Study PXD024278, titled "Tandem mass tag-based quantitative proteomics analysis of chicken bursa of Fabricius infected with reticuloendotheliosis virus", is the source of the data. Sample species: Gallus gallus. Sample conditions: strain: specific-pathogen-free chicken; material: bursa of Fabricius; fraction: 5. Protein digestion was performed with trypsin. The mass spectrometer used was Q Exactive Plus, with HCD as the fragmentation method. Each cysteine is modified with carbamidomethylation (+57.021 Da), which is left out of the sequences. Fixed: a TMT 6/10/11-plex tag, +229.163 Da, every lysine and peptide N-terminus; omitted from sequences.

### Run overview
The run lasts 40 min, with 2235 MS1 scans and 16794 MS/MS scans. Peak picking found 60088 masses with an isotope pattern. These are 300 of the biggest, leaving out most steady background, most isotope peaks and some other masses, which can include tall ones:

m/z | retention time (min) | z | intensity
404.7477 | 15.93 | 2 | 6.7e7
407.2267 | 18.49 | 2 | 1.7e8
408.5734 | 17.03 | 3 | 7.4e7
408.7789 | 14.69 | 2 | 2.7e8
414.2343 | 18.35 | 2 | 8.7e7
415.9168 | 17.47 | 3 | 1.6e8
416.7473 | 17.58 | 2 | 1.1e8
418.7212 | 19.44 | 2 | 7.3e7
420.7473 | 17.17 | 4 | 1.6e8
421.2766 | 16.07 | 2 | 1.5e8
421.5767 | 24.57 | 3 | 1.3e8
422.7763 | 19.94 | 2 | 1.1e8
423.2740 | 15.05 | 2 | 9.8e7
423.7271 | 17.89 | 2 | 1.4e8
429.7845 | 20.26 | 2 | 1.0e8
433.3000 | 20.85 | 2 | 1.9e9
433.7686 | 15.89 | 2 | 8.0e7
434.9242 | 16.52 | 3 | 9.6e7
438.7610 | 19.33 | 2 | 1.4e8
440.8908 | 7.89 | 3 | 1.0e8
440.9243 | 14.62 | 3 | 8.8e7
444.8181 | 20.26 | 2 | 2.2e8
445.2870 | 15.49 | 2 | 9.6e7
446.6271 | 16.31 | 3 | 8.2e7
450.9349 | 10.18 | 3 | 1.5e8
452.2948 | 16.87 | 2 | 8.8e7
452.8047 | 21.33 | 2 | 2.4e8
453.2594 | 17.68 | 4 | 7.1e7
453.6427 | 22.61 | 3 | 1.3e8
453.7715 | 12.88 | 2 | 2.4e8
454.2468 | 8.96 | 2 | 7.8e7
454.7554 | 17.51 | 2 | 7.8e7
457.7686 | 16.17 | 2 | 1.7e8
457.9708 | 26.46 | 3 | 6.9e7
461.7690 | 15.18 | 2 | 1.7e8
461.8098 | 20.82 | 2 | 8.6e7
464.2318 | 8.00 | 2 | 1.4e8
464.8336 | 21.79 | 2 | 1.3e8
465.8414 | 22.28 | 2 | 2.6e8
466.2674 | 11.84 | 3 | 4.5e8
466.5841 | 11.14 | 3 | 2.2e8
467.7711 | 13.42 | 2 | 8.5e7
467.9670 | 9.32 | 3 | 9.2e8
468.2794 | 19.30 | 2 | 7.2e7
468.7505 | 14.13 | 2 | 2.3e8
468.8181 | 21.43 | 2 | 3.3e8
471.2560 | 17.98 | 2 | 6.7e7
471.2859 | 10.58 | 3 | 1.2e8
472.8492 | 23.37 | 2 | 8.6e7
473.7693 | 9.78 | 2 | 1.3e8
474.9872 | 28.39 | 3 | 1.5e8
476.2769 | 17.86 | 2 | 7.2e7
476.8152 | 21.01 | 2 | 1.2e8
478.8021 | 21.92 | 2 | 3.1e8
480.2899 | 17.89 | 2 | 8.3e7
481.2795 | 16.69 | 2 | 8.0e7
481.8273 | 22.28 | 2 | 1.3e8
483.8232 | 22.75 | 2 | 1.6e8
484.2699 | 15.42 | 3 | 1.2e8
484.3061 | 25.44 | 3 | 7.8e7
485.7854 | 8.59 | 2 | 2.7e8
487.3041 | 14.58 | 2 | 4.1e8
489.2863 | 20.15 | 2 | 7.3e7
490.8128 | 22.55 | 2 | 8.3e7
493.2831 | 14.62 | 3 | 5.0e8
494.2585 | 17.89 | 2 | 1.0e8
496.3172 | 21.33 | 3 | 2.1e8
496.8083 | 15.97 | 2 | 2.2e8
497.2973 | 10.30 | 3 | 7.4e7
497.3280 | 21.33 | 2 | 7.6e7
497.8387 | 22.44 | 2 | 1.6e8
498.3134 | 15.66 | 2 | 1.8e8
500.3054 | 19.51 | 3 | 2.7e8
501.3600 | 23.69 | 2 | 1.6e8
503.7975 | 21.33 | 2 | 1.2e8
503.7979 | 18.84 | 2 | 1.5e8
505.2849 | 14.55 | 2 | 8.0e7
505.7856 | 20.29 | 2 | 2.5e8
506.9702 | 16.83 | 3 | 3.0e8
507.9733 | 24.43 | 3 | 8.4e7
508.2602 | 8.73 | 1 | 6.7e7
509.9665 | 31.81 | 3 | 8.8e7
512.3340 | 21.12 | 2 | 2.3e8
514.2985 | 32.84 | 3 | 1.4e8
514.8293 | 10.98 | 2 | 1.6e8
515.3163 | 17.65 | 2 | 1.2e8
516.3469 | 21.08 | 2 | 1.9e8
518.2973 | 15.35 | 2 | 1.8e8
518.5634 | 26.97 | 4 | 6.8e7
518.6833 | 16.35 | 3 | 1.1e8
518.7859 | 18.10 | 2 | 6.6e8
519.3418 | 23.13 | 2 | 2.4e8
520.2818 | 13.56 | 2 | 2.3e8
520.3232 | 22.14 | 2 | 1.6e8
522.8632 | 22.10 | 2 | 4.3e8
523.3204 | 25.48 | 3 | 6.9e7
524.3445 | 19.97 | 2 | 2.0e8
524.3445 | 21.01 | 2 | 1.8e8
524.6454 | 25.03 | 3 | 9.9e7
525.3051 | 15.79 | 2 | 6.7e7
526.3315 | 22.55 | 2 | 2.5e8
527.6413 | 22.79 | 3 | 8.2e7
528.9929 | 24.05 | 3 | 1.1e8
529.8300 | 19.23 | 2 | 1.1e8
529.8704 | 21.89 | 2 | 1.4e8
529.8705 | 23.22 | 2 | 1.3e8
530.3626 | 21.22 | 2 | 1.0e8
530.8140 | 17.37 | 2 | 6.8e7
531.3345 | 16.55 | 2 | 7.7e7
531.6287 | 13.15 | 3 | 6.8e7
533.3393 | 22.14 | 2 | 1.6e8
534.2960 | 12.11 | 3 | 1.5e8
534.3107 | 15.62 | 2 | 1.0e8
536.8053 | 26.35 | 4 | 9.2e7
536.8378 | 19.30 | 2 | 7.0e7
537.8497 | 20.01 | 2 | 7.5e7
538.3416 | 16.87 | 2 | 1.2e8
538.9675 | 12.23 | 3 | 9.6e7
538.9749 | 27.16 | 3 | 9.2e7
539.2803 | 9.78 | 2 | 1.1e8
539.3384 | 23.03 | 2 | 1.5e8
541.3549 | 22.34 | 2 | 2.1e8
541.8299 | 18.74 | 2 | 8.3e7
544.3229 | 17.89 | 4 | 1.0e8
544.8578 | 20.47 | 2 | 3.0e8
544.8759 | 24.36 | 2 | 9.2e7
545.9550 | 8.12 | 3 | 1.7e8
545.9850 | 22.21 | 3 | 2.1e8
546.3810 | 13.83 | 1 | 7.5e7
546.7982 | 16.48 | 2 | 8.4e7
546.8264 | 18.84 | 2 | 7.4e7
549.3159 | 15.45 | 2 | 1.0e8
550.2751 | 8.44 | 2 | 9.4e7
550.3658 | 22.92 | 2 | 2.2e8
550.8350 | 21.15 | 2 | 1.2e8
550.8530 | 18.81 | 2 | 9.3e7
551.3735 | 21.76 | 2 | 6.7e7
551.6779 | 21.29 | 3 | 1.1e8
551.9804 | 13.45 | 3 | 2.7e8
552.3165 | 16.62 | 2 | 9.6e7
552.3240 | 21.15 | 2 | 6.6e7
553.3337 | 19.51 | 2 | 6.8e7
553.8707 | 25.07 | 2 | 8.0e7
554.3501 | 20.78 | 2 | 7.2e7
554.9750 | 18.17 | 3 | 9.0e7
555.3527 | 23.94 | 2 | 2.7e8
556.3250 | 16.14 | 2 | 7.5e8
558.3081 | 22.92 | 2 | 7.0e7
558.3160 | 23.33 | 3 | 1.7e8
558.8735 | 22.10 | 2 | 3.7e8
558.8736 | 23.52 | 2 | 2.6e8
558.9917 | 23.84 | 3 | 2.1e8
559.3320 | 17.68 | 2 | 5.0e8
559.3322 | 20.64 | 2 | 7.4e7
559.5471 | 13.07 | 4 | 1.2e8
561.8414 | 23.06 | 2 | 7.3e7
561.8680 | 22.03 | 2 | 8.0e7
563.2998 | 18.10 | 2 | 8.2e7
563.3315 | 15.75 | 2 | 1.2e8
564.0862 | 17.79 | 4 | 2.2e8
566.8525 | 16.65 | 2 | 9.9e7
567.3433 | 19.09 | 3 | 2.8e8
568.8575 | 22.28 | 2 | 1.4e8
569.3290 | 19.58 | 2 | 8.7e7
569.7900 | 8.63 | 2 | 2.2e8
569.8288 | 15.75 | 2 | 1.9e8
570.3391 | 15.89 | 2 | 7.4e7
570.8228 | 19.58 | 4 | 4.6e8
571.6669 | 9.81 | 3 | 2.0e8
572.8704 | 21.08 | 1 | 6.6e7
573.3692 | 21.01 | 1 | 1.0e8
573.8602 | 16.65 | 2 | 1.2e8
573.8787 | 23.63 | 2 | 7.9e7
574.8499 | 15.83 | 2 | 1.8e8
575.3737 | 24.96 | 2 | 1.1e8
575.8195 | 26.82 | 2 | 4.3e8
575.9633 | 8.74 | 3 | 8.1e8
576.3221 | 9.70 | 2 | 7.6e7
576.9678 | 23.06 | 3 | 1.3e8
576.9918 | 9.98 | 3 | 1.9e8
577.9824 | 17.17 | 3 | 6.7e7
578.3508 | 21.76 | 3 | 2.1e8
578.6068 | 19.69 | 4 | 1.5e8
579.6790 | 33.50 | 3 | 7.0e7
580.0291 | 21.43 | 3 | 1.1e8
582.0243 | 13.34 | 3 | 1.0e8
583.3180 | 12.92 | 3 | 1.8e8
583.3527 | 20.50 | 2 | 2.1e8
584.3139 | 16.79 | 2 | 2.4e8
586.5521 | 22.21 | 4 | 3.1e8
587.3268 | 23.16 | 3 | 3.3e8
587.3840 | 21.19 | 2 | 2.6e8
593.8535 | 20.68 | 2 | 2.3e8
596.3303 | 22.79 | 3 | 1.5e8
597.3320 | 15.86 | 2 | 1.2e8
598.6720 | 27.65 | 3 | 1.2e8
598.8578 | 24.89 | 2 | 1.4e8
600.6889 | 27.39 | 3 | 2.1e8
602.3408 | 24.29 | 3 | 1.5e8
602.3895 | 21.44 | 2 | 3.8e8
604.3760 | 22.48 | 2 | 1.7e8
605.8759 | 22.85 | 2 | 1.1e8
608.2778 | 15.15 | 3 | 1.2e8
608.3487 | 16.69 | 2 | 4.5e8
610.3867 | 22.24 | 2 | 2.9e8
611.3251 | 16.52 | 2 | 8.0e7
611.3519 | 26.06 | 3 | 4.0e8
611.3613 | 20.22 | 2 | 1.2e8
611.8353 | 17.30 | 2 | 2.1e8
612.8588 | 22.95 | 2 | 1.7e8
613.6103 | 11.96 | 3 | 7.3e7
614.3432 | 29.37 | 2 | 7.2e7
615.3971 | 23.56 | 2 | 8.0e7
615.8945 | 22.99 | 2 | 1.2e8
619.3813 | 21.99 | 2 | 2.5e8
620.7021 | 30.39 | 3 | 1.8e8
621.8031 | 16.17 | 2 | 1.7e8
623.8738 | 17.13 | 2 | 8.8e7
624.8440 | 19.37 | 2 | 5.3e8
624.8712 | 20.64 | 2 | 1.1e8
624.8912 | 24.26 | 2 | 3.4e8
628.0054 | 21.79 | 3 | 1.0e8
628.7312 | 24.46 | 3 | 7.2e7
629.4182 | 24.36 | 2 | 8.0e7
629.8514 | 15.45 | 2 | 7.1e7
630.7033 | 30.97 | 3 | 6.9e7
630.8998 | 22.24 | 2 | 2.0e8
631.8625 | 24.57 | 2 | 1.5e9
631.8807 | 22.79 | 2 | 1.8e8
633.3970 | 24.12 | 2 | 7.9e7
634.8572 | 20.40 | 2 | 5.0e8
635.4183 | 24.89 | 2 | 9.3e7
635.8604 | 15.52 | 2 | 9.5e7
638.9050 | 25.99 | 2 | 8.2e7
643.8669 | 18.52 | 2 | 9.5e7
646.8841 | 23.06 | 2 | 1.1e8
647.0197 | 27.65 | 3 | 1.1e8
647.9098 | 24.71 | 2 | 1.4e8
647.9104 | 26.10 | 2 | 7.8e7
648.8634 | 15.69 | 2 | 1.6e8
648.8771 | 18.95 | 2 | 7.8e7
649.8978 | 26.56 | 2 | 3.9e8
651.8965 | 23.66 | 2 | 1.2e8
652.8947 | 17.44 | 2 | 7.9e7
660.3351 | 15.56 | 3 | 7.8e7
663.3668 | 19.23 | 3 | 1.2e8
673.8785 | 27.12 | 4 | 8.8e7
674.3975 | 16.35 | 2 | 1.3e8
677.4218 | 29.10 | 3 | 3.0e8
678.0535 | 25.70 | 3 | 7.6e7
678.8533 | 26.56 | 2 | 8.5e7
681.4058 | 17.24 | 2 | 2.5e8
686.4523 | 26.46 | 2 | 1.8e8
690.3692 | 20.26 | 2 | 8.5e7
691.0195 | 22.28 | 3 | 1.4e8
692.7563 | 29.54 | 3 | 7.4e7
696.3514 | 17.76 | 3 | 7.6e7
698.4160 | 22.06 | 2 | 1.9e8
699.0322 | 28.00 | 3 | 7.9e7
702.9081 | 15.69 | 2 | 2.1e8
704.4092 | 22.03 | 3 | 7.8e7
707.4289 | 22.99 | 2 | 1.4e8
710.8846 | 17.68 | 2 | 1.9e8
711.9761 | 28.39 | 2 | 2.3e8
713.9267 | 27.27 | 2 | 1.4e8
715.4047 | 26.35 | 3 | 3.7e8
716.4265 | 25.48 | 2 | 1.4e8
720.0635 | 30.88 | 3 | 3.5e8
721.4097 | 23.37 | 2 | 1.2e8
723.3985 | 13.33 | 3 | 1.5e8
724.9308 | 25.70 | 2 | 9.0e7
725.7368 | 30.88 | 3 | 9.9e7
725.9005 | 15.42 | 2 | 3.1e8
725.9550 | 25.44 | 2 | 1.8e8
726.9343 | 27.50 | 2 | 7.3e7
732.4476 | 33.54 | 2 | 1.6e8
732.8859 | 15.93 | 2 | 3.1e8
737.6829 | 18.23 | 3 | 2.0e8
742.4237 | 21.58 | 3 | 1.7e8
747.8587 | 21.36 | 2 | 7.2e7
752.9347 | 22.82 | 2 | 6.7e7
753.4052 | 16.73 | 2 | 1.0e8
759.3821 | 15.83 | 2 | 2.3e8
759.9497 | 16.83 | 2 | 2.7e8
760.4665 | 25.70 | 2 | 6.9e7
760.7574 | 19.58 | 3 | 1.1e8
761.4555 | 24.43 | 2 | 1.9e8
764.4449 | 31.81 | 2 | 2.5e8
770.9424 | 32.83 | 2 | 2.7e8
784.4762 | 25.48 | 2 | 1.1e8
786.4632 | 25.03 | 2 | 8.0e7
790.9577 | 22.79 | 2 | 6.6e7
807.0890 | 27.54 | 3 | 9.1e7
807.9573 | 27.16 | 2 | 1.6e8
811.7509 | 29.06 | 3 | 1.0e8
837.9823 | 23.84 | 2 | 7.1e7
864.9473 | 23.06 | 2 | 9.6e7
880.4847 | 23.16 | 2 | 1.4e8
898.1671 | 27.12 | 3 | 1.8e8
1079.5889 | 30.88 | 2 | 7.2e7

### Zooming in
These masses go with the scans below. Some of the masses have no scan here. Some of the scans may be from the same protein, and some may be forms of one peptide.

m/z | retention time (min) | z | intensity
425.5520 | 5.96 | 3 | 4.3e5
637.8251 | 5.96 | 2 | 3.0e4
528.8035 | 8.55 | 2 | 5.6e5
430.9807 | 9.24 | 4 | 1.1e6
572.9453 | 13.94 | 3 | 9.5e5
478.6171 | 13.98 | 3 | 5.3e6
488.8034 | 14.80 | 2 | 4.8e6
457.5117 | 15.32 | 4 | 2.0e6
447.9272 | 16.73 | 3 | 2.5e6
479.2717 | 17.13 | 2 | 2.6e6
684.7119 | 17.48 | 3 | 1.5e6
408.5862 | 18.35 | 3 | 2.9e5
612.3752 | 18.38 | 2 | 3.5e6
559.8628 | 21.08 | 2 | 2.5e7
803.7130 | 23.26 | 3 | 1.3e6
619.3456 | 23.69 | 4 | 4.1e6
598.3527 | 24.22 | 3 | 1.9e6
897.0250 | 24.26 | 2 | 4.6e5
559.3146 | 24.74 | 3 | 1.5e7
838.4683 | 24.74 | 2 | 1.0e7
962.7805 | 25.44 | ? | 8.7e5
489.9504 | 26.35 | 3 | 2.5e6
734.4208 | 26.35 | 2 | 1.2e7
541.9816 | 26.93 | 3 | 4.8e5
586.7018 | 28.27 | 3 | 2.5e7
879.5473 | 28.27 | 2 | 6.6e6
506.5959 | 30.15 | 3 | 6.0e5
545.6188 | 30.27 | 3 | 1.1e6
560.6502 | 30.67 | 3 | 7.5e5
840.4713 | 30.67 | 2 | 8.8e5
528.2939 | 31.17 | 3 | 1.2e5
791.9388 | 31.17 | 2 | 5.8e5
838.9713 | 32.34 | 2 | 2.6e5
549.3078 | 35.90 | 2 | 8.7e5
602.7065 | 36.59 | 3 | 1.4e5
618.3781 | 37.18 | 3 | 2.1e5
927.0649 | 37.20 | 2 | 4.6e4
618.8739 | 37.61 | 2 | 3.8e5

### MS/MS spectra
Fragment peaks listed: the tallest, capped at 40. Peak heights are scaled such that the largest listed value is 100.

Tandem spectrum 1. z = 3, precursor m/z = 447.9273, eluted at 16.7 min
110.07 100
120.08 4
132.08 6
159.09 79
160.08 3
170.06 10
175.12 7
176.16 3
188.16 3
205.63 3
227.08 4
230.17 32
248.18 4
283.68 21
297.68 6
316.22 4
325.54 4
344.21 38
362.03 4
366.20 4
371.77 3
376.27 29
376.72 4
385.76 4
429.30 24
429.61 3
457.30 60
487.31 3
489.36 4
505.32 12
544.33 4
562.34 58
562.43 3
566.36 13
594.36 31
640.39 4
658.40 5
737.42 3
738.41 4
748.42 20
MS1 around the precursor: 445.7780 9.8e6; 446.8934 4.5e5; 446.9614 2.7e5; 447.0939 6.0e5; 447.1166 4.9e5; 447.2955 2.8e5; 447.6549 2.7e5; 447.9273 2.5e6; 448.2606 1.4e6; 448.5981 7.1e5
Fragment assignments:
110.07	imm(H)
159.09	imm(W)
230.17	tag ion
297.68	b3++
316.22	a1
344.21	b1
366.20	y4-NH3++
376.27	y1
429.30	a2
457.30	b2
487.31	y2-H2O
505.32	y2
544.33	y3-H2O
562.34	y3
566.36	a3
594.36	b3
748.42	y4
First choice: NLHWGEK
Chance of being right: 99%
Source protein: Mitochondrial outer membrane protein SLC25A46 (SLC25A46, Q5ZIG3)

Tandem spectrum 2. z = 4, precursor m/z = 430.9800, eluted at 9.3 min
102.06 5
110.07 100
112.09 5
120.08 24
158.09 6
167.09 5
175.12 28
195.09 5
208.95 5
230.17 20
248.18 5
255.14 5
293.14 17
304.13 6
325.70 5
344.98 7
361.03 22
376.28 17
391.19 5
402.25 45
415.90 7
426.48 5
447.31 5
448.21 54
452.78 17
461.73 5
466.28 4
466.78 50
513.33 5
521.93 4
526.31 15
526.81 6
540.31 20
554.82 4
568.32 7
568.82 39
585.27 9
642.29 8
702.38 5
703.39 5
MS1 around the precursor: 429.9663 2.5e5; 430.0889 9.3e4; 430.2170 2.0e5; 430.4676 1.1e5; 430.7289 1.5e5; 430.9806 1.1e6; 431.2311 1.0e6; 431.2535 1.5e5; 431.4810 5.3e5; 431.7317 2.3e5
Fragment assignments:
102.06	imm(E)
110.07	imm(H)
112.09	imm(R-NH3)
120.08	imm(F)
158.09	y1-NH3
167.09	internal GH-CO
175.12	y1
195.09	internal GH
230.17	tag ion
293.14	y5++
391.19	y3
402.25	b3++
426.48	precursor-H2O++++
448.21	y4
466.78	b4++
540.31	b5++
568.82	b6++
585.27	y5
642.29	y6
First choice: KTDEFGHGSER
Chance of being right: 99%
Source protein: Centrosomal protein 192 (CEP192, A0A8V0X4K7)

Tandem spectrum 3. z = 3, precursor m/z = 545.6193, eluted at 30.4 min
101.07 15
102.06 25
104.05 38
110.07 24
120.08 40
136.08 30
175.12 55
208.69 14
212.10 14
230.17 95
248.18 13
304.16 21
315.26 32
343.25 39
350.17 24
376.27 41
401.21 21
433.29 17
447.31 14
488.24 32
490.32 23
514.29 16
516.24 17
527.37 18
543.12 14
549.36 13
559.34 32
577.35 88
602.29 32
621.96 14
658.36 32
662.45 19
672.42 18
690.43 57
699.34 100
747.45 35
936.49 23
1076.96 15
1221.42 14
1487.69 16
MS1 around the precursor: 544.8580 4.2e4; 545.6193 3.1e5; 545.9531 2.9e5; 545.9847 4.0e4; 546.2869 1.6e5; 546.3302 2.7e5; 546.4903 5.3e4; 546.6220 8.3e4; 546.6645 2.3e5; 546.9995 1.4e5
Fragment assignments:
102.06	imm(E)
104.05	imm(M)
120.08	imm(F)
175.12	y1
212.10	internal PN
230.17	tag ion
304.16	y2
315.26	a1
343.25	b1
350.17	y6++
401.21	y3
488.24	y4
490.32	b2
549.36	a3
559.34	b3-H2O
577.35	b3
602.29	y5
672.42	b4-H2O
690.43	b4
699.34	y6
936.49	b6
First choice: LFSLMDPNSPER
Chance of being right: 99%
Source protein: Golgi to ER traffic protein 4 homolog (GET4, Q5ZKG8)

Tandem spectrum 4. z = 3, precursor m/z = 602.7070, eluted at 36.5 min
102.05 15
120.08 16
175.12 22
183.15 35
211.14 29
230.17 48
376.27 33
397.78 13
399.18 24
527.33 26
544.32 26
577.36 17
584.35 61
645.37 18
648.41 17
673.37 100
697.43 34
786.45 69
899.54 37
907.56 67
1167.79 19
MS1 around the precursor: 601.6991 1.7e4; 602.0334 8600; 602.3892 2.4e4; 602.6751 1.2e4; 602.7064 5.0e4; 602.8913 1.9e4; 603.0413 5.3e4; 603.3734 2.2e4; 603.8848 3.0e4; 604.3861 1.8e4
Fragment assignments:
102.05	imm(E)
175.12	y1
183.15	internal LP-CO
211.14	internal LP
230.17	tag ion
527.33	y5
544.32	b4
584.35	y6
645.37	a5
673.37	b5
697.43	y7
786.45	b6
899.54	b7
907.56	y9
First choice: GVASELLPLIGPALAR
Chance of being right: 99%
Source protein: Importin 4 (IPO4, A0A8V0XBM8)

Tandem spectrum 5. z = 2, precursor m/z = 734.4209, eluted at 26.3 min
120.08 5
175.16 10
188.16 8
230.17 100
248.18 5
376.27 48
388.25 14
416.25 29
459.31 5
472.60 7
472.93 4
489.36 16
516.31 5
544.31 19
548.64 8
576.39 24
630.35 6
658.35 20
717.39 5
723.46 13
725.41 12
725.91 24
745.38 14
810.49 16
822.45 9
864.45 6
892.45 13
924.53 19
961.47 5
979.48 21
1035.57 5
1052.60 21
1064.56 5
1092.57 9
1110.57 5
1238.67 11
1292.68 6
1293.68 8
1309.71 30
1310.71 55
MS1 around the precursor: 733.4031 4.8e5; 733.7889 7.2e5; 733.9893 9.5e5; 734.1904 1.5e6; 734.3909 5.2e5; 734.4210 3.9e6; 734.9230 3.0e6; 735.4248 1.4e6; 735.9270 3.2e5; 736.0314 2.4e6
Fragment assignments:
120.08	imm(F)
230.17	tag ion
376.27	y1
388.25	a1
416.25	b1
489.36	y2
516.31	a2
544.31	b2
576.39	y3
630.35	a3
658.35	b3
717.39	a4
723.46	y4
725.41	precursor-H2O++
725.91	precursor-NH3++
745.38	b4
810.49	y5
864.45	a5
892.45	b5
924.53	y6
961.47	b6-H2O
979.48	b6
1035.57	y7-NH3
1052.60	y7
1064.56	a7
1092.57	b7
First choice: WQNSFSIK
Chance of being right: 99%
Source protein: Ubiquitin-conjugating enzyme E2 variant 1 (UBE2V1, Q90879)

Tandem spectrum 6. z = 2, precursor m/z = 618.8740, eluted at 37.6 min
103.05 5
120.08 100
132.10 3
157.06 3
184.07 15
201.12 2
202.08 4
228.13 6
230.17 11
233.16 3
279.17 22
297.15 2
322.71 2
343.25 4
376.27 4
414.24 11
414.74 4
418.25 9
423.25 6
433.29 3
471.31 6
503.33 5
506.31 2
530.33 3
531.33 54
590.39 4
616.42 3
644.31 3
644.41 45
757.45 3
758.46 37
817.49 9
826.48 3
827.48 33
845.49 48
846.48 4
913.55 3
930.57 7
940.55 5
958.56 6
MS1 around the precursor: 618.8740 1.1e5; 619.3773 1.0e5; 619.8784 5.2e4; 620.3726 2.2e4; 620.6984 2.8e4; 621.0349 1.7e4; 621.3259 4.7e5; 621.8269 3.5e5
Fragment assignments:
120.08	imm(F)
132.10	y1
184.07	internal NS-H2O
201.12	internal SL
202.08	internal NS
228.13	internal IN
230.17	tag ion
279.17	y2
418.25	b2
503.33	a3
531.33	b3
644.41	b4
758.46	b5
817.49	a6
827.48	b6-H2O
845.49	b6
930.57	a7
958.56	b7
First choice: STLINSLFL
Chance of being right: 99%
Source protein: Septin-2 (SEPTIN2, Q5ZMH1)

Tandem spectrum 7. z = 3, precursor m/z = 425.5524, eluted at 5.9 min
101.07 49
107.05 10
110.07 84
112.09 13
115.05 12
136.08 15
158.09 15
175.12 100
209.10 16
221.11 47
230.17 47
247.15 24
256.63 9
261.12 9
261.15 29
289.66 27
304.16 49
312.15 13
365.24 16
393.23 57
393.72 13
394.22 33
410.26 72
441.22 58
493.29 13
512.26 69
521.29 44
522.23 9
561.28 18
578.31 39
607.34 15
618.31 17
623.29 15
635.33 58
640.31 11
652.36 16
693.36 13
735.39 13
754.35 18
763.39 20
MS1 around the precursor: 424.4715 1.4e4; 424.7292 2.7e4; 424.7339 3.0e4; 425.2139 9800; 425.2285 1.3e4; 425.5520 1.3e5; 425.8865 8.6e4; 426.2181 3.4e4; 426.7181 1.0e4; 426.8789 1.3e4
Fragment assignments:
101.07	imm(Q)
110.07	imm(H)
112.09	imm(R-NH3)
115.05	internal GG
136.08	imm(Y)
158.09	y1-NH3
175.12	y1
209.10	internal AH
221.11	y3++
230.17	tag ion
256.63	y4++
304.16	y2
312.15	y5-NH3++
365.24	a1
393.23	b1
441.22	y3
493.29	a2
512.26	y4
521.29	b2
561.28	b3-NH3
578.31	b3
607.34	a4
618.31	b4-NH3
623.29	y5-NH3
635.33	b4
640.31	y5
754.35	y7
763.39	b5
First choice: YQGGQAHER
Chance of being right: 99%
Source protein: Zinc finger NFX1-type containing 1 (ZNFX1, A0A8V1A0C1)

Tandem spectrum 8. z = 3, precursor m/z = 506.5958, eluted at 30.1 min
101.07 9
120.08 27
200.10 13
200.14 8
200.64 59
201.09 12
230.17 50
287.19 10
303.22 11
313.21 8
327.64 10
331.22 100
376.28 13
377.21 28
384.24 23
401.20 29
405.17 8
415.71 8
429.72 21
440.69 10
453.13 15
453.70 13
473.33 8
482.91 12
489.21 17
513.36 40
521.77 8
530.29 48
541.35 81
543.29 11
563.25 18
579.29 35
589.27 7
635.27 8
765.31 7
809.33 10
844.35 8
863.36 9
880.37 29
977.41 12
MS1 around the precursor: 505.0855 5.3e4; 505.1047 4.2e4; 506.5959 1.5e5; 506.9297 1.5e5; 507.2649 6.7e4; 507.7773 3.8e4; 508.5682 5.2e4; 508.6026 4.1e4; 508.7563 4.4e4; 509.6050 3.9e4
Fragment assignments: no assignments
First choice: no reliable match

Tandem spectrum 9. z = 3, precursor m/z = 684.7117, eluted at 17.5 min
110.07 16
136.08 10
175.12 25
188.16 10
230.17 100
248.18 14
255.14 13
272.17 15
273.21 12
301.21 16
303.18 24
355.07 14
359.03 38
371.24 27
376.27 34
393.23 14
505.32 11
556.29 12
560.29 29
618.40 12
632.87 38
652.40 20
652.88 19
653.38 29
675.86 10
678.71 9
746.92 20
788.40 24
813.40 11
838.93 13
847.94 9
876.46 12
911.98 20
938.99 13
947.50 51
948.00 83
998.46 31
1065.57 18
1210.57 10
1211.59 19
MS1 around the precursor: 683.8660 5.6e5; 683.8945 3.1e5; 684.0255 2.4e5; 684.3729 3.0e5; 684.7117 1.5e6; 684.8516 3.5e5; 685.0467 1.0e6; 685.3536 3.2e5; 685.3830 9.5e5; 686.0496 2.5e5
Fragment assignments:
230.17	tag ion
273.21	a1
301.21	b1
376.27	y1
505.32	y2
560.29	b4
618.40	y3
632.87	y6++
678.71	precursor-H2O+++
746.92	y8++
788.40	b6
838.93	b11++
876.46	y11++
First choice: AGSDIDCEKLEK
Chance of being right: 99%
Source protein: Caspase 9 (A0A8V0ZGA5)

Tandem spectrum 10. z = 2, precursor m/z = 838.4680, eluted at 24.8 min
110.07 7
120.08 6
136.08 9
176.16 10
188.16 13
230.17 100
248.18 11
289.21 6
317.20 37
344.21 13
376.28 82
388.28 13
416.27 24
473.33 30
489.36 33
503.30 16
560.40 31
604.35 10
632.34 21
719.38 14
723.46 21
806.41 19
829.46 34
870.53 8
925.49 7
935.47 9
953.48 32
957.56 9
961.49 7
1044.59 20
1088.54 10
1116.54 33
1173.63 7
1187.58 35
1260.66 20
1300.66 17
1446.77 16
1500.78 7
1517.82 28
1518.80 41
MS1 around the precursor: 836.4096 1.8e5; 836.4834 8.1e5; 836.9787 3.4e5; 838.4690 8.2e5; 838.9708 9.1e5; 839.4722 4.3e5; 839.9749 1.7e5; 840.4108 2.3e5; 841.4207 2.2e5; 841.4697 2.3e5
Fragment assignments:
120.08	imm(F)
136.08	imm(Y)
230.17	tag ion
289.21	a1
317.20	b1
376.28	y1
388.28	a2
416.27	b2
489.36	y2
503.30	b3
560.40	y3
604.35	a4
632.34	b4
719.38	b5
723.46	y4
806.41	b6
829.46	precursor-H2O++
870.53	y5
925.49	a7
935.47	b7-H2O
953.48	b7
957.56	y6
1044.59	y7
1088.54	a8
1116.54	b8
1173.63	y8
1187.58	b9
1260.66	y9
1300.66	b10
First choice: SVSESSFYAIK
Chance of being right: 99%
Source protein: Pre-mRNA-processing factor 39 (FAM179B, A0A3Q2U6Y4)

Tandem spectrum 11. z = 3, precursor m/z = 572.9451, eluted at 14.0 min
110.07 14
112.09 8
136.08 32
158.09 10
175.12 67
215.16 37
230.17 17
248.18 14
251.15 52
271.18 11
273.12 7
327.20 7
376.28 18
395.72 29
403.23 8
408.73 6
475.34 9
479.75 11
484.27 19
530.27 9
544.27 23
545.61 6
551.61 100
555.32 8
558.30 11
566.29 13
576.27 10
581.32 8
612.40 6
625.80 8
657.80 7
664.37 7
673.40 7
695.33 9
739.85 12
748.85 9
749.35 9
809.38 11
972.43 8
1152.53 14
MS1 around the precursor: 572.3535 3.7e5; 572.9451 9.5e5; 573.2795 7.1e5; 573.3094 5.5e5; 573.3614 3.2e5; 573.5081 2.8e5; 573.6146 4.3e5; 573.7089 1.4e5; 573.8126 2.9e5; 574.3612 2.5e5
Fragment assignments:
112.09	imm(R-NH3)
136.08	imm(Y)
158.09	y1-NH3
175.12	y1
230.17	tag ion
251.15	b2++
273.12	y2-NH3
403.23	y3
484.27	b2-NH3
551.61	precursor-CH4SO+++
566.29	y4
576.27	b7++
581.32	b3-NH3
657.80	b8++
695.33	y5
809.38	y6
972.43	y7
1152.53	y9-CH4SO
First choice: RDPM[Oxidation]YNEYLDR
Chance of being right: 99%
Source protein: Golgi to ER traffic protein 4 homolog (GET4, Q5ZKG8)

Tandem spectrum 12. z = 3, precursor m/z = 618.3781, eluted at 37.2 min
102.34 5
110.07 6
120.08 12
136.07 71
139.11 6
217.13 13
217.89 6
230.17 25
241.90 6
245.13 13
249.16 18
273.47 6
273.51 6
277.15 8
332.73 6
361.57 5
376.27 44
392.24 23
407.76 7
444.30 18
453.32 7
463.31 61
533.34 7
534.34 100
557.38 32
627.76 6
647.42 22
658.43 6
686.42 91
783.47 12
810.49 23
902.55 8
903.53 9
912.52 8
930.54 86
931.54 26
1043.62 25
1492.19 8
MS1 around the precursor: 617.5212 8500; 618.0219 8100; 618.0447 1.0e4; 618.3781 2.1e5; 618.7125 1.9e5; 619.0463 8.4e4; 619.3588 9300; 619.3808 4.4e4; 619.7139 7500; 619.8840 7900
Fragment assignments:
120.08	imm(F)
136.07	imm(Y)
217.13	internal PF-CO
230.17	tag ion
245.13	internal PF
249.16	internal IY-CO
277.15	internal IY
376.27	y1
444.30	b2
463.31	y2
534.34	y3
557.38	b3
647.42	y4
658.43	a4
686.42	b4
783.47	b5
810.49	y5
902.55	a6
930.54	b6
1043.62	b7
First choice: TLIEPFIYLASK
Chance of being right: 99%
Source protein: NF-kappa-B inhibitor-interacting Ras-like protein 2 (NKIRAS2, Q5ZJW6)

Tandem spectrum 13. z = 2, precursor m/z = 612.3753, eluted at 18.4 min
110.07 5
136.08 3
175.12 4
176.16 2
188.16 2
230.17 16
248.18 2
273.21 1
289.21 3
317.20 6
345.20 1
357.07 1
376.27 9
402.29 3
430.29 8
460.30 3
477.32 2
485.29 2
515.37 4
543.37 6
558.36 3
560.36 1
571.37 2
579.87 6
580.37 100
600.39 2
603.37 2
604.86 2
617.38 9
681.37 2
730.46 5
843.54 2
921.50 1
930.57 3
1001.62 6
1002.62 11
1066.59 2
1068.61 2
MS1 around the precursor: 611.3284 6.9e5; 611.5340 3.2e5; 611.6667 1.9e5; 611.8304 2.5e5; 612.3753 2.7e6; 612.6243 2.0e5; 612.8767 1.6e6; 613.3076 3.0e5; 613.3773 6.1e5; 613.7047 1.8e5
Fragment assignments:
230.17	tag ion
289.21	a1
317.20	b1
376.27	y1
402.29	a2
430.29	b2
460.30	y2-NH3
477.32	y2
515.37	a3
543.37	b3
560.36	y3-CH4SO
580.37	precursor-CH4SO++
600.39	b4
603.37	precursor-H2O++
617.38	y4-CH4SO
681.37	y4
730.46	y5-CH4SO
843.54	y6-CH4SO
First choice: SLIGM[Oxidation]TK
Chance of being right: 99%
Source protein: Sorting nexin-1 (SNX1, A0A1L1S0C5)

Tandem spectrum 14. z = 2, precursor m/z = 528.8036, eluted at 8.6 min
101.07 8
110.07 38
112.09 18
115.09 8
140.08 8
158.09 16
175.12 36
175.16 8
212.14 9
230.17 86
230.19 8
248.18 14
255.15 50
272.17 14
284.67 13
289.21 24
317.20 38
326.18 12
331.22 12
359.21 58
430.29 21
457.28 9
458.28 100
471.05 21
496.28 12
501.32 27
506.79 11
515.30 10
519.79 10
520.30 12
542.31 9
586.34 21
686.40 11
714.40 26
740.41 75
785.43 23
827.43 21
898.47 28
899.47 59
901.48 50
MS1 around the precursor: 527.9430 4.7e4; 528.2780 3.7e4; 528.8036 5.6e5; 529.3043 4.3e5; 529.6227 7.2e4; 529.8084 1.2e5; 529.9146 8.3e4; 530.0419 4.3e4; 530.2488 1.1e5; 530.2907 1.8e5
Fragment assignments:
101.07	imm(Q)
112.09	imm(R-NH3)
158.09	y1-NH3
175.12	y1
230.17	tag ion
255.15	y2-NH3
272.17	y2
289.21	a1
317.20	b1
326.18	y3-NH3
515.30	b3
519.79	precursor-H2O++
520.30	precursor-NH3++
542.31	y5
586.34	b4
686.40	a5
714.40	b5
740.41	y7
785.43	b6
First choice: SPTAQAPR
Chance of being right: 99%
Source protein: Isoform 2 of KH domain-containing RNA-binding protein QKI (QKI, Q9YH18-2) (or a close relative)

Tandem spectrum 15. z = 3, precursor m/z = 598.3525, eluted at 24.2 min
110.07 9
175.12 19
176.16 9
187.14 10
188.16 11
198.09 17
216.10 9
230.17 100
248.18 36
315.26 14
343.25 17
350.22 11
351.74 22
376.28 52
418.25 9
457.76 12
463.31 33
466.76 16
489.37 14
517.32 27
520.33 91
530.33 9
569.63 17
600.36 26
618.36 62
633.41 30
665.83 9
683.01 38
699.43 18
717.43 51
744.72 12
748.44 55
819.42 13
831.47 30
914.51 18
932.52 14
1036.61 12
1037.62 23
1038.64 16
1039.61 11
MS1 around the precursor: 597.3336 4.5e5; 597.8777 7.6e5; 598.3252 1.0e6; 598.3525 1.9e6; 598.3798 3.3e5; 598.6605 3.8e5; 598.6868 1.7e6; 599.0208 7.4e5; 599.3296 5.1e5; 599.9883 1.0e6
Fragment assignments:
198.09	internal NT-H2O
216.10	internal NT
230.17	tag ion
376.28	y1
418.25	b2
463.31	y2
517.32	b3
520.33	y3
600.36	b4-H2O
618.36	b4
633.41	y4
699.43	b5-H2O
717.43	b5
748.44	y5
831.47	b6
914.51	b7-H2O
932.52	b7
First choice: STVTVNTIDLGSK
Chance of being right: 99%
Source protein: Inositol 1,4,5-trisphosphate receptor (ITPR2, F1P1X4)

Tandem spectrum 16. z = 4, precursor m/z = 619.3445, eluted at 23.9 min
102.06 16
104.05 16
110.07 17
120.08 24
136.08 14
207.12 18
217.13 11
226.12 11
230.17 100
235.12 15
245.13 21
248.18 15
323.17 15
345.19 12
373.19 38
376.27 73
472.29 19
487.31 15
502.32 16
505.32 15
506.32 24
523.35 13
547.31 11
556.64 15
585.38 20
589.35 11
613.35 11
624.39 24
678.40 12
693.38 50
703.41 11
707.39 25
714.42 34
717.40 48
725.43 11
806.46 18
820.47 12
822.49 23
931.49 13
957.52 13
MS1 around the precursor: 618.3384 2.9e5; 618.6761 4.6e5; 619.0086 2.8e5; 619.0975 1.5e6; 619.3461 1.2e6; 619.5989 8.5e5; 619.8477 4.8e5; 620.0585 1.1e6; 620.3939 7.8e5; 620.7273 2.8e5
Fragment assignments:
102.06	imm(E)
104.05	imm(M)
110.07	imm(H)
230.17	tag ion
376.27	y1
472.29	b2
487.31	y2-H2O
502.32	internal SGK
505.32	y2
506.32	y2 13C
556.64	b11+++
585.38	b3
589.35	internal SSGK
613.35	b13+++
693.38	y4
714.42	b4
717.40	b9++
806.46	y5
First choice: ELIEMSSGKPHLGMEK selected as M+1
Chance of being right: 90%
Source protein: poly(A)-specific ribonuclease (CNOT6, A0A8V0YRF3)

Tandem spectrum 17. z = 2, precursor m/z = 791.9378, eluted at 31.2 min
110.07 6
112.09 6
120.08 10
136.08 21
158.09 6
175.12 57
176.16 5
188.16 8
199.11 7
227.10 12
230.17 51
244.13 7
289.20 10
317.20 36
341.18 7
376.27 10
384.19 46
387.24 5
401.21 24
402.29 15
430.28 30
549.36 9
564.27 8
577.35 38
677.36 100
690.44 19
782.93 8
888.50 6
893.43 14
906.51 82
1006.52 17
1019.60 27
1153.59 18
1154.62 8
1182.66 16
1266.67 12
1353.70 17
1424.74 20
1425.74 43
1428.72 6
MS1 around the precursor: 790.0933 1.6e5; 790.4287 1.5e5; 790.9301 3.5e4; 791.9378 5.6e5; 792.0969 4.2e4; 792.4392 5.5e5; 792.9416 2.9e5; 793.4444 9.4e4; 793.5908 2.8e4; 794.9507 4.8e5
Fragment assignments:
112.09	imm(R-NH3)
120.08	imm(F)
136.08	imm(Y)
158.09	y1-NH3
175.12	y1
199.11	internal PE-CO
227.10	internal PE
230.17	tag ion
289.20	a1
317.20	b1
384.19	y3-NH3
401.21	y3
402.29	a2
430.28	b2
549.36	a3
564.27	y4
577.35	b3
677.36	y5
690.44	b4
782.93	precursor-H2O++
888.50	b6-H2O
893.43	y7
906.51	b6
1006.52	y8
1019.60	b7
1153.59	y9
1182.66	b8
1266.67	y10
First choice: SLFLTDLYPER
Chance of being right: 99%
Source protein: Septin-2 (SEPTIN2, Q5ZMH1)

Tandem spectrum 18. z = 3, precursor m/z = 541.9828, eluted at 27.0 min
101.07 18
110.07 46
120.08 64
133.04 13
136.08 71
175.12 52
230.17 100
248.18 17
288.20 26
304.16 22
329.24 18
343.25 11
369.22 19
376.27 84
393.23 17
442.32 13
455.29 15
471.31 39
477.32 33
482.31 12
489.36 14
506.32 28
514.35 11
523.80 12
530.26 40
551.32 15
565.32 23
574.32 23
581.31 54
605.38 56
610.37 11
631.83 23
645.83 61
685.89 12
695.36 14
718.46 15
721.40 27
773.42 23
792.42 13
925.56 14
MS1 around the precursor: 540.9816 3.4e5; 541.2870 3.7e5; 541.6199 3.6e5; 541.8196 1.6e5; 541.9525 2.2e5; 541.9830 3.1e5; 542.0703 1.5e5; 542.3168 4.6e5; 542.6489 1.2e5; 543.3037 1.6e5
Fragment assignments:
101.07	imm(Q)
120.08	imm(F)
133.04	imm(C(cam))
230.17	tag ion
376.27	y1
477.32	y2
574.32	b3
605.38	y3
718.46	y4
721.40	b4
792.42	b5
First choice: ALCFANLQTK
Chance of being right: 85%
Alternative assignments: something else (15%)
Source protein: Centrosomal protein 192 (CEP192, A0A8V0X4K7)

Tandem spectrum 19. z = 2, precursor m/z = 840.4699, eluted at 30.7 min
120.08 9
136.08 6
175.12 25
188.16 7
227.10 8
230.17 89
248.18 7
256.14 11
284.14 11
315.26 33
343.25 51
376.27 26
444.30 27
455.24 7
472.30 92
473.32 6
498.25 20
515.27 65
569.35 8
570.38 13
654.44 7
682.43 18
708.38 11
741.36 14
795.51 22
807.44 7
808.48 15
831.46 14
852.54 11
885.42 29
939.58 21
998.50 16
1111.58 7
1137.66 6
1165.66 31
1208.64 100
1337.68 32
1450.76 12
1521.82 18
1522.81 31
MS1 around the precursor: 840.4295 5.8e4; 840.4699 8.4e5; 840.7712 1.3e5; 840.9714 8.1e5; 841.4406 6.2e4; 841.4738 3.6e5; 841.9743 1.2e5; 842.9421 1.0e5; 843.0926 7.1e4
Fragment assignments:
175.12	y1
227.10	internal EP
230.17	tag ion
256.14	internal PW-CO
284.14	internal PW
315.26	a1
343.25	b1
444.30	a2
472.30	b2
498.25	y4-NH3
515.27	y4
569.35	b3
654.44	a4
682.43	b4
741.36	y6
795.51	b5
831.46	precursor-H2O++
852.54	b6
885.42	y8
939.58	b7
998.50	y9
1111.58	y10
1137.66	a9
1165.66	b9
1208.64	y11
1337.68	y12
First choice: LEPLLGSPEPWGR
Chance of being right: 99%
Source protein: Importin 4 (IPO4, A0A8V0XBM8)

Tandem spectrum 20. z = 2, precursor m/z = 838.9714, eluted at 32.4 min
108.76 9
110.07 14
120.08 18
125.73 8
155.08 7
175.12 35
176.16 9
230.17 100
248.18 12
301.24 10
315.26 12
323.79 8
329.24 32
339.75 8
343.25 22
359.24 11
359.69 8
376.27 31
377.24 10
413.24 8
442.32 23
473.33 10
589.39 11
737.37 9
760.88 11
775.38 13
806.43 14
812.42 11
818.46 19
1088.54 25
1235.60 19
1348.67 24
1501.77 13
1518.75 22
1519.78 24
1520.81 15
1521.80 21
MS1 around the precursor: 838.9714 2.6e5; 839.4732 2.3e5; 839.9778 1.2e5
Fragment assignments:
120.08	imm(F)
175.12	y1
230.17	tag ion
301.24	a1
329.24	b1
359.24	y3
442.32	b2
589.39	b3
1088.54	y11
First choice: VLFGLCGAAAEALR
Chance of being right: 75%
Alternative assignments: something else (25%)
Source protein: Importin 4 (IPO4, A0A8V0XBM8), if the peptide is right

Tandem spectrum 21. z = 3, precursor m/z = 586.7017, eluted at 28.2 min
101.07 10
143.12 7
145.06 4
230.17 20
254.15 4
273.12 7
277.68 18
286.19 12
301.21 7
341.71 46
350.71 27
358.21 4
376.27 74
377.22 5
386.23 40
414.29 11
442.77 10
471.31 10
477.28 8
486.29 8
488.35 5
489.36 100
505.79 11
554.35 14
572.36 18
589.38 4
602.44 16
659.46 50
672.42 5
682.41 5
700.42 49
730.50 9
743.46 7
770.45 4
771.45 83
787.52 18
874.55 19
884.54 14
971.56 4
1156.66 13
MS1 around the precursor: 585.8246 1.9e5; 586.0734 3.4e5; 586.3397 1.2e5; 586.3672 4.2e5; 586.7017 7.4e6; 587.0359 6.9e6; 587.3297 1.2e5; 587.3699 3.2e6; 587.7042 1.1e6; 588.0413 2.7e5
Fragment assignments:
101.07	imm(Q)
145.06	internal SG
230.17	tag ion
273.12	internal SGAG
301.21	b1
376.27	y1
414.29	b2
471.31	b3
489.36	y2
554.35	b4-H2O
572.36	b4
602.44	y3
659.46	y4
672.42	a5
682.41	b5-H2O
700.42	b5
730.50	y5
743.46	a6
771.45	b6
787.52	y6
874.55	y7
884.54	b7
971.56	b8
1156.66	b11
First choice: AIGTQALSGAGILK
Chance of being right: 99%
Source protein: Sorting nexin-1 (SNX1, A0A1L1S0C5)

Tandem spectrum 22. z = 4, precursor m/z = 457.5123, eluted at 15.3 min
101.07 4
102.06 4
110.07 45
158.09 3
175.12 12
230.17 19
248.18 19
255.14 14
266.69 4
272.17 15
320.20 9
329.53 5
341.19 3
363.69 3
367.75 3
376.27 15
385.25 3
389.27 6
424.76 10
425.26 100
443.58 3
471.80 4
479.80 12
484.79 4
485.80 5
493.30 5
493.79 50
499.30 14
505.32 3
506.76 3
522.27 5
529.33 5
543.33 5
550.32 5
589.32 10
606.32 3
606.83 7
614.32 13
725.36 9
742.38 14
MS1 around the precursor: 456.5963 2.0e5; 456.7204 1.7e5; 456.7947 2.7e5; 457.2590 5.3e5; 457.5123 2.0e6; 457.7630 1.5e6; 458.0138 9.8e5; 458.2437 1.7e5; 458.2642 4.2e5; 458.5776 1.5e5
Fragment assignments:
101.07	imm(Q)
110.07	imm(H)
158.09	y1-NH3
175.12	y1
230.17	tag ion
255.14	y2-NH3
272.17	y2
329.53	b4+++
367.75	b2++
385.25	y3
425.26	b3++
443.58	b7+++
484.79	b4-H2O++
493.79	b4++
499.30	y4
543.33	b5++
614.32	y5
725.36	y6-NH3
742.38	y6
First choice: FKDHVQN[Deamidated]NLPR
Chance of being right: 95%
Source protein: Pre-mRNA-processing factor 39 (FAM179B, A0A3Q2U6Y4)

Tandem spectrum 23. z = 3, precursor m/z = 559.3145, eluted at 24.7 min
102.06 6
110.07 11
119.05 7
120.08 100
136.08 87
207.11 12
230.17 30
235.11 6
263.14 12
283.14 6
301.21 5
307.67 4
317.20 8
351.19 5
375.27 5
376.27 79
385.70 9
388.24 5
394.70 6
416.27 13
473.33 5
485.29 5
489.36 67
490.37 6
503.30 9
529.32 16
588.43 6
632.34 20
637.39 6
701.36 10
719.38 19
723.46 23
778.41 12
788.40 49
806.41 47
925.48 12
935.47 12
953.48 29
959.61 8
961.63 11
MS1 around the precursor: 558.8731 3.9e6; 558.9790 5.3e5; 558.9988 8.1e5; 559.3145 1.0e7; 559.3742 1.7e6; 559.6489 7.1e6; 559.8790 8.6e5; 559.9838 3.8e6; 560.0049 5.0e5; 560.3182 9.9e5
The same neutral mass as scan 10, in a different charge state and at about the same time. Shared peaks include that scan's b3, b4, b5, b6, b7, y1, y2 and y4.
Fragment assignments:
102.06	imm(E)
120.08	imm(F)
136.08	imm(Y)
207.11	internal SF-CO
230.17	tag ion
235.11	internal SF
317.20	b1
376.27	y1
416.27	b2
485.29	b3-H2O
489.36	y2
503.30	b3
632.34	b4
701.36	b5-H2O
719.38	b5
723.46	y4
778.41	a6
788.40	b6-H2O
806.41	b6
925.48	a7
935.47	b7-H2O
953.48	b7
First choice: SVSESSFYAIK
Chance of being right: 99%
Source protein: Pre-mRNA-processing factor 39 (FAM179B, A0A3Q2U6Y4)

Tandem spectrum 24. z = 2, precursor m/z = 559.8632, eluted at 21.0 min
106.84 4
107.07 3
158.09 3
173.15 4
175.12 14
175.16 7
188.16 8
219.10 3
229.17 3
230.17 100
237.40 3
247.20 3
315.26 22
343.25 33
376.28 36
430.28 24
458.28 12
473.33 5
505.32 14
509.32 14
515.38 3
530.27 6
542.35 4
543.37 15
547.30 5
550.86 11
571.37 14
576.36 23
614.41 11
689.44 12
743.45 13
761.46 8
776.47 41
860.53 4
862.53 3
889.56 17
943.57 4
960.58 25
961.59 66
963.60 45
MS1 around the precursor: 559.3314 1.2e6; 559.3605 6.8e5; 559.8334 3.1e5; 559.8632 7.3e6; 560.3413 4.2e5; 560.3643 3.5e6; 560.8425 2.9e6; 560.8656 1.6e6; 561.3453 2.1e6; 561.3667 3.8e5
Fragment assignments: no assignments
First choice: not identified

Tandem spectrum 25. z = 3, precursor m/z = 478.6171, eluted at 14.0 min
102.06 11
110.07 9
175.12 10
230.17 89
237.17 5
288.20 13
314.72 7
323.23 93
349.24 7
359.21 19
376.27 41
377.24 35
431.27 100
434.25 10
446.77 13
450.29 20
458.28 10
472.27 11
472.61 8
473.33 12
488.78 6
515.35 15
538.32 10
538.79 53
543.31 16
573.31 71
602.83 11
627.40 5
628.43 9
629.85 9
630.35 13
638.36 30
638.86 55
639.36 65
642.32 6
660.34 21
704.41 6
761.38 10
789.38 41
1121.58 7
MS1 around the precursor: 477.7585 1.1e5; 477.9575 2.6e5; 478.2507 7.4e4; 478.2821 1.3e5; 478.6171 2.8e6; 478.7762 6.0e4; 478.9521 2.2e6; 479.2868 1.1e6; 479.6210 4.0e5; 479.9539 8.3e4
Fragment assignments:
102.06	imm(E)
230.17	tag ion
314.72	y3-NH3++
323.23	y3++
359.21	b1
376.27	y1
431.27	y5++
458.28	b2
472.61	precursor-H2O+++
488.78	y6++
515.35	y2-NH3
538.32	y7++
573.31	b3
642.32	b4-H2O
660.34	b4
761.38	a5
789.38	b5
First choice: EVDSELRK
Chance of being right: 99%
Source protein: RNA polymerase II-associated protein 3 (RPAP3, Q5ZKQ3)

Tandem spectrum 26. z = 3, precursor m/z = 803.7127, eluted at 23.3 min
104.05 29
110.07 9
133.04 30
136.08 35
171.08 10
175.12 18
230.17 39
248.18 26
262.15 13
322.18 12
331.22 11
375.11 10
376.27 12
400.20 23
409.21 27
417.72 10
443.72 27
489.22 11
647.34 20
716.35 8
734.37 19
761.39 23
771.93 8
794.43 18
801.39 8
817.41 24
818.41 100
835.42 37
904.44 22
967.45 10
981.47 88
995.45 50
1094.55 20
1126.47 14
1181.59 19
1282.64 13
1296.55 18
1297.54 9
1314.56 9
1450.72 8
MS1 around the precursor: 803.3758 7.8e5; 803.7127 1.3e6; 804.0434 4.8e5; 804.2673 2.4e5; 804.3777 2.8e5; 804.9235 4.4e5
Fragment assignments:
104.05	imm(M)
133.04	imm(C(cam))
136.08	imm(Y)
175.12	y1
230.17	tag ion
262.15	y2
647.34	b4
716.35	b5-H2O
734.37	b5
761.39	y7
801.39	y8-NH3
817.41	b6-H2O
818.41	y8
835.42	b6
967.45	a7
981.47	y9
995.45	b7
1094.55	y10
1181.59	y11
1282.64	y12
1296.55	b10-H2O
1314.56	b10
First choice: GLSCSTCMTSLYGGTNNLSR selected as M+1
Chance of being right: 99%
Source protein: B-cell lymphoma/leukemia 10 (BCL10, R4GI14)

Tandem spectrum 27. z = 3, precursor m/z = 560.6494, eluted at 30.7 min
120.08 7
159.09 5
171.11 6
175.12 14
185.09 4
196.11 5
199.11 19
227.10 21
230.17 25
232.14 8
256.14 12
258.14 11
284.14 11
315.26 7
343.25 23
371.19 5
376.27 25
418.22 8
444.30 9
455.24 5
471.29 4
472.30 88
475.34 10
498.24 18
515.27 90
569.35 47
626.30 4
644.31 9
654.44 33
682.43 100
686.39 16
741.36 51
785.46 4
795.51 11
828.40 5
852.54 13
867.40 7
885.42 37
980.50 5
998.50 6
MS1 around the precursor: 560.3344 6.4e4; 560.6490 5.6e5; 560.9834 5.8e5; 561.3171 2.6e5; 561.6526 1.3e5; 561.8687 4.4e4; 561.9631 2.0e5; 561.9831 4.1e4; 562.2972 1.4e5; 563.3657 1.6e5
Same neutral mass as scan 19, at another charge and at about the same time. Recurring here: scan 19's b4, b5, b6, y1, y4, y6, y8 and y9.
Fragment assignments:
159.09	imm(W)
171.11	internal LG
175.12	y1
185.09	internal SP
199.11	internal EP-CO
227.10	internal EP
230.17	tag ion
232.14	y2
256.14	internal PW-CO
258.14	y4++
284.14	internal PW
315.26	a1
343.25	b1
371.19	y6++
418.22	y3
444.30	a2
472.30	b2
498.24	y4-NH3
515.27	y4
569.35	b3
626.30	y5-H2O
644.31	y5
654.44	a4
682.43	b4
741.36	y6
795.51	b5
828.40	y7
852.54	b6
867.40	y8-H2O
885.42	y8
980.50	y9-H2O
998.50	y9
First choice: LEPLLGSPEPWGR
Chance of being right: 99%
Source protein: Importin 4 (IPO4, A0A8V0XBM8)

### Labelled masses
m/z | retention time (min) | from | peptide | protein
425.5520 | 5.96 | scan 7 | YQGGQAHER | ZNFX1
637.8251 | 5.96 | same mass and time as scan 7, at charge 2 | YQGGQAHER | ZNFX1
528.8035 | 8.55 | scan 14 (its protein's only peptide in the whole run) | SPTAQAPR | QKI (or a close relative) (rests on one peptide)
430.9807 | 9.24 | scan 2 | KTDEFGHGSER | CEP192
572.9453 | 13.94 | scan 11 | RDPM[Oxidation]YNEYLDR | GET4
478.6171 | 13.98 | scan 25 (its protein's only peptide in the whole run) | EVDSELRK | RPAP3 (rests on one peptide)
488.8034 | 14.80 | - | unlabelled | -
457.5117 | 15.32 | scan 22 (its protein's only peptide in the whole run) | FKDHVQN[Deamidated]NLPR | FAM179B (rests on one peptide)
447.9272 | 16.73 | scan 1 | NLHWGEK | SLC25A46
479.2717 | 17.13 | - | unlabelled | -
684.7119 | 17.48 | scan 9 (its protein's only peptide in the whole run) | AGSDIDCEKLEK | Caspase 9 (A0A8V0ZGA5) (rests on one peptide)
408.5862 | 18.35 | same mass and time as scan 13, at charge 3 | SLIGM[Oxidation]TK | SNX1
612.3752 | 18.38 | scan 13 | SLIGM[Oxidation]TK | SNX1
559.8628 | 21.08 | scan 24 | unlabelled | -
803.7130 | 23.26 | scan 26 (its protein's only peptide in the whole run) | GLSCSTCMTSLYGGTNNLSR selected as M+1 | BCL10 (rests on one peptide)
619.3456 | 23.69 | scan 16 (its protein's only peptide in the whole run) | ELIEMSSGKPHLGMEK selected as M+1 | CNOT6 (rests on one peptide)
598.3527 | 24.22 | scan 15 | STVTVNTIDLGSK | ITPR2
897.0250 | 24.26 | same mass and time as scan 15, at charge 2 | STVTVNTIDLGSK | ITPR2
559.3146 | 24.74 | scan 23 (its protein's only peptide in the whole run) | SVSESSFYAIK | FAM179B (rests on one peptide)
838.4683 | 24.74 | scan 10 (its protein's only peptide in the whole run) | SVSESSFYAIK | FAM179B (rests on one peptide)
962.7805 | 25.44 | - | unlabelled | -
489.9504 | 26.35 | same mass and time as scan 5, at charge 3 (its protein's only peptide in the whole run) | WQNSFSIK | UBE2V1 (rests on one peptide)
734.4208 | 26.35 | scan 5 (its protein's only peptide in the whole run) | WQNSFSIK | UBE2V1 (rests on one peptide)
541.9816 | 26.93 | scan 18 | ALCFANLQTK | CEP192
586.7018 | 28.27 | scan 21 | AIGTQALSGAGILK | SNX1
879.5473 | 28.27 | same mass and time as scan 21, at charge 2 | AIGTQALSGAGILK | SNX1
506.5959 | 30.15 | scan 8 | unlabelled | -
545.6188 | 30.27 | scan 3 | LFSLMDPNSPER | GET4
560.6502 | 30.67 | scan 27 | LEPLLGSPEPWGR | IPO4
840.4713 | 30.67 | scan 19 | LEPLLGSPEPWGR | IPO4
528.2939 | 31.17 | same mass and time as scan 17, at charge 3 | SLFLTDLYPER | SEPTIN2
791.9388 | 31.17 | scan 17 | SLFLTDLYPER | SEPTIN2
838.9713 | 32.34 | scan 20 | VLFGLCGAAAEALR (uncertain) | IPO4, if the peptide is right
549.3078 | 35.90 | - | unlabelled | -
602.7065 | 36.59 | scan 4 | GVASELLPLIGPALAR | IPO4
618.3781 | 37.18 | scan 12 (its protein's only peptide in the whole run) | TLIEPFIYLASK | NKIRAS2 (rests on one peptide)
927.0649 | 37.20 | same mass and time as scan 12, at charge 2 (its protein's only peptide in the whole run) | TLIEPFIYLASK | NKIRAS2 (rests on one peptide)
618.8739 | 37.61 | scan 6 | STLINSLFL | SEPTIN2

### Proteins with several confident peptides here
- Scans 2 and 18: 2 peptides of Centrosomal protein 192 (CEP192, A0A8V0X4K7). These scans cover residues 729-739 and 1937-1946 of its 2539 residues.
- Scans 3 and 11: 2 peptides of Golgi to ER traffic protein 4 homolog (GET4, Q5ZKG8). These scans cover residues 111-122 and 253-263 of its 312 residues.
- Scans 4, 19 and 27: 2 peptides of Importin 4 (IPO4, A0A8V0XBM8). These scans cover residues 376-388 and 887-902 of its 1079 residues. Scan 20 may belong here too.
- Scans 6 and 17: 2 peptides of Septin-2 (SEPTIN2, Q5ZMH1). These scans cover residues 50-65 of its 349 residues.
- Scans 10, 22 and 23: 2 peptides of Pre-mRNA-processing factor 39 (FAM179B, A0A3Q2U6Y4). These scans cover residues 259-269 and 499-509 of its 680 residues.
- Scans 13 and 21: 2 peptides of Sorting nexin-1 (SNX1, A0A1L1S0C5). These scans cover residues 207-213 and 265-278 of its 514 residues.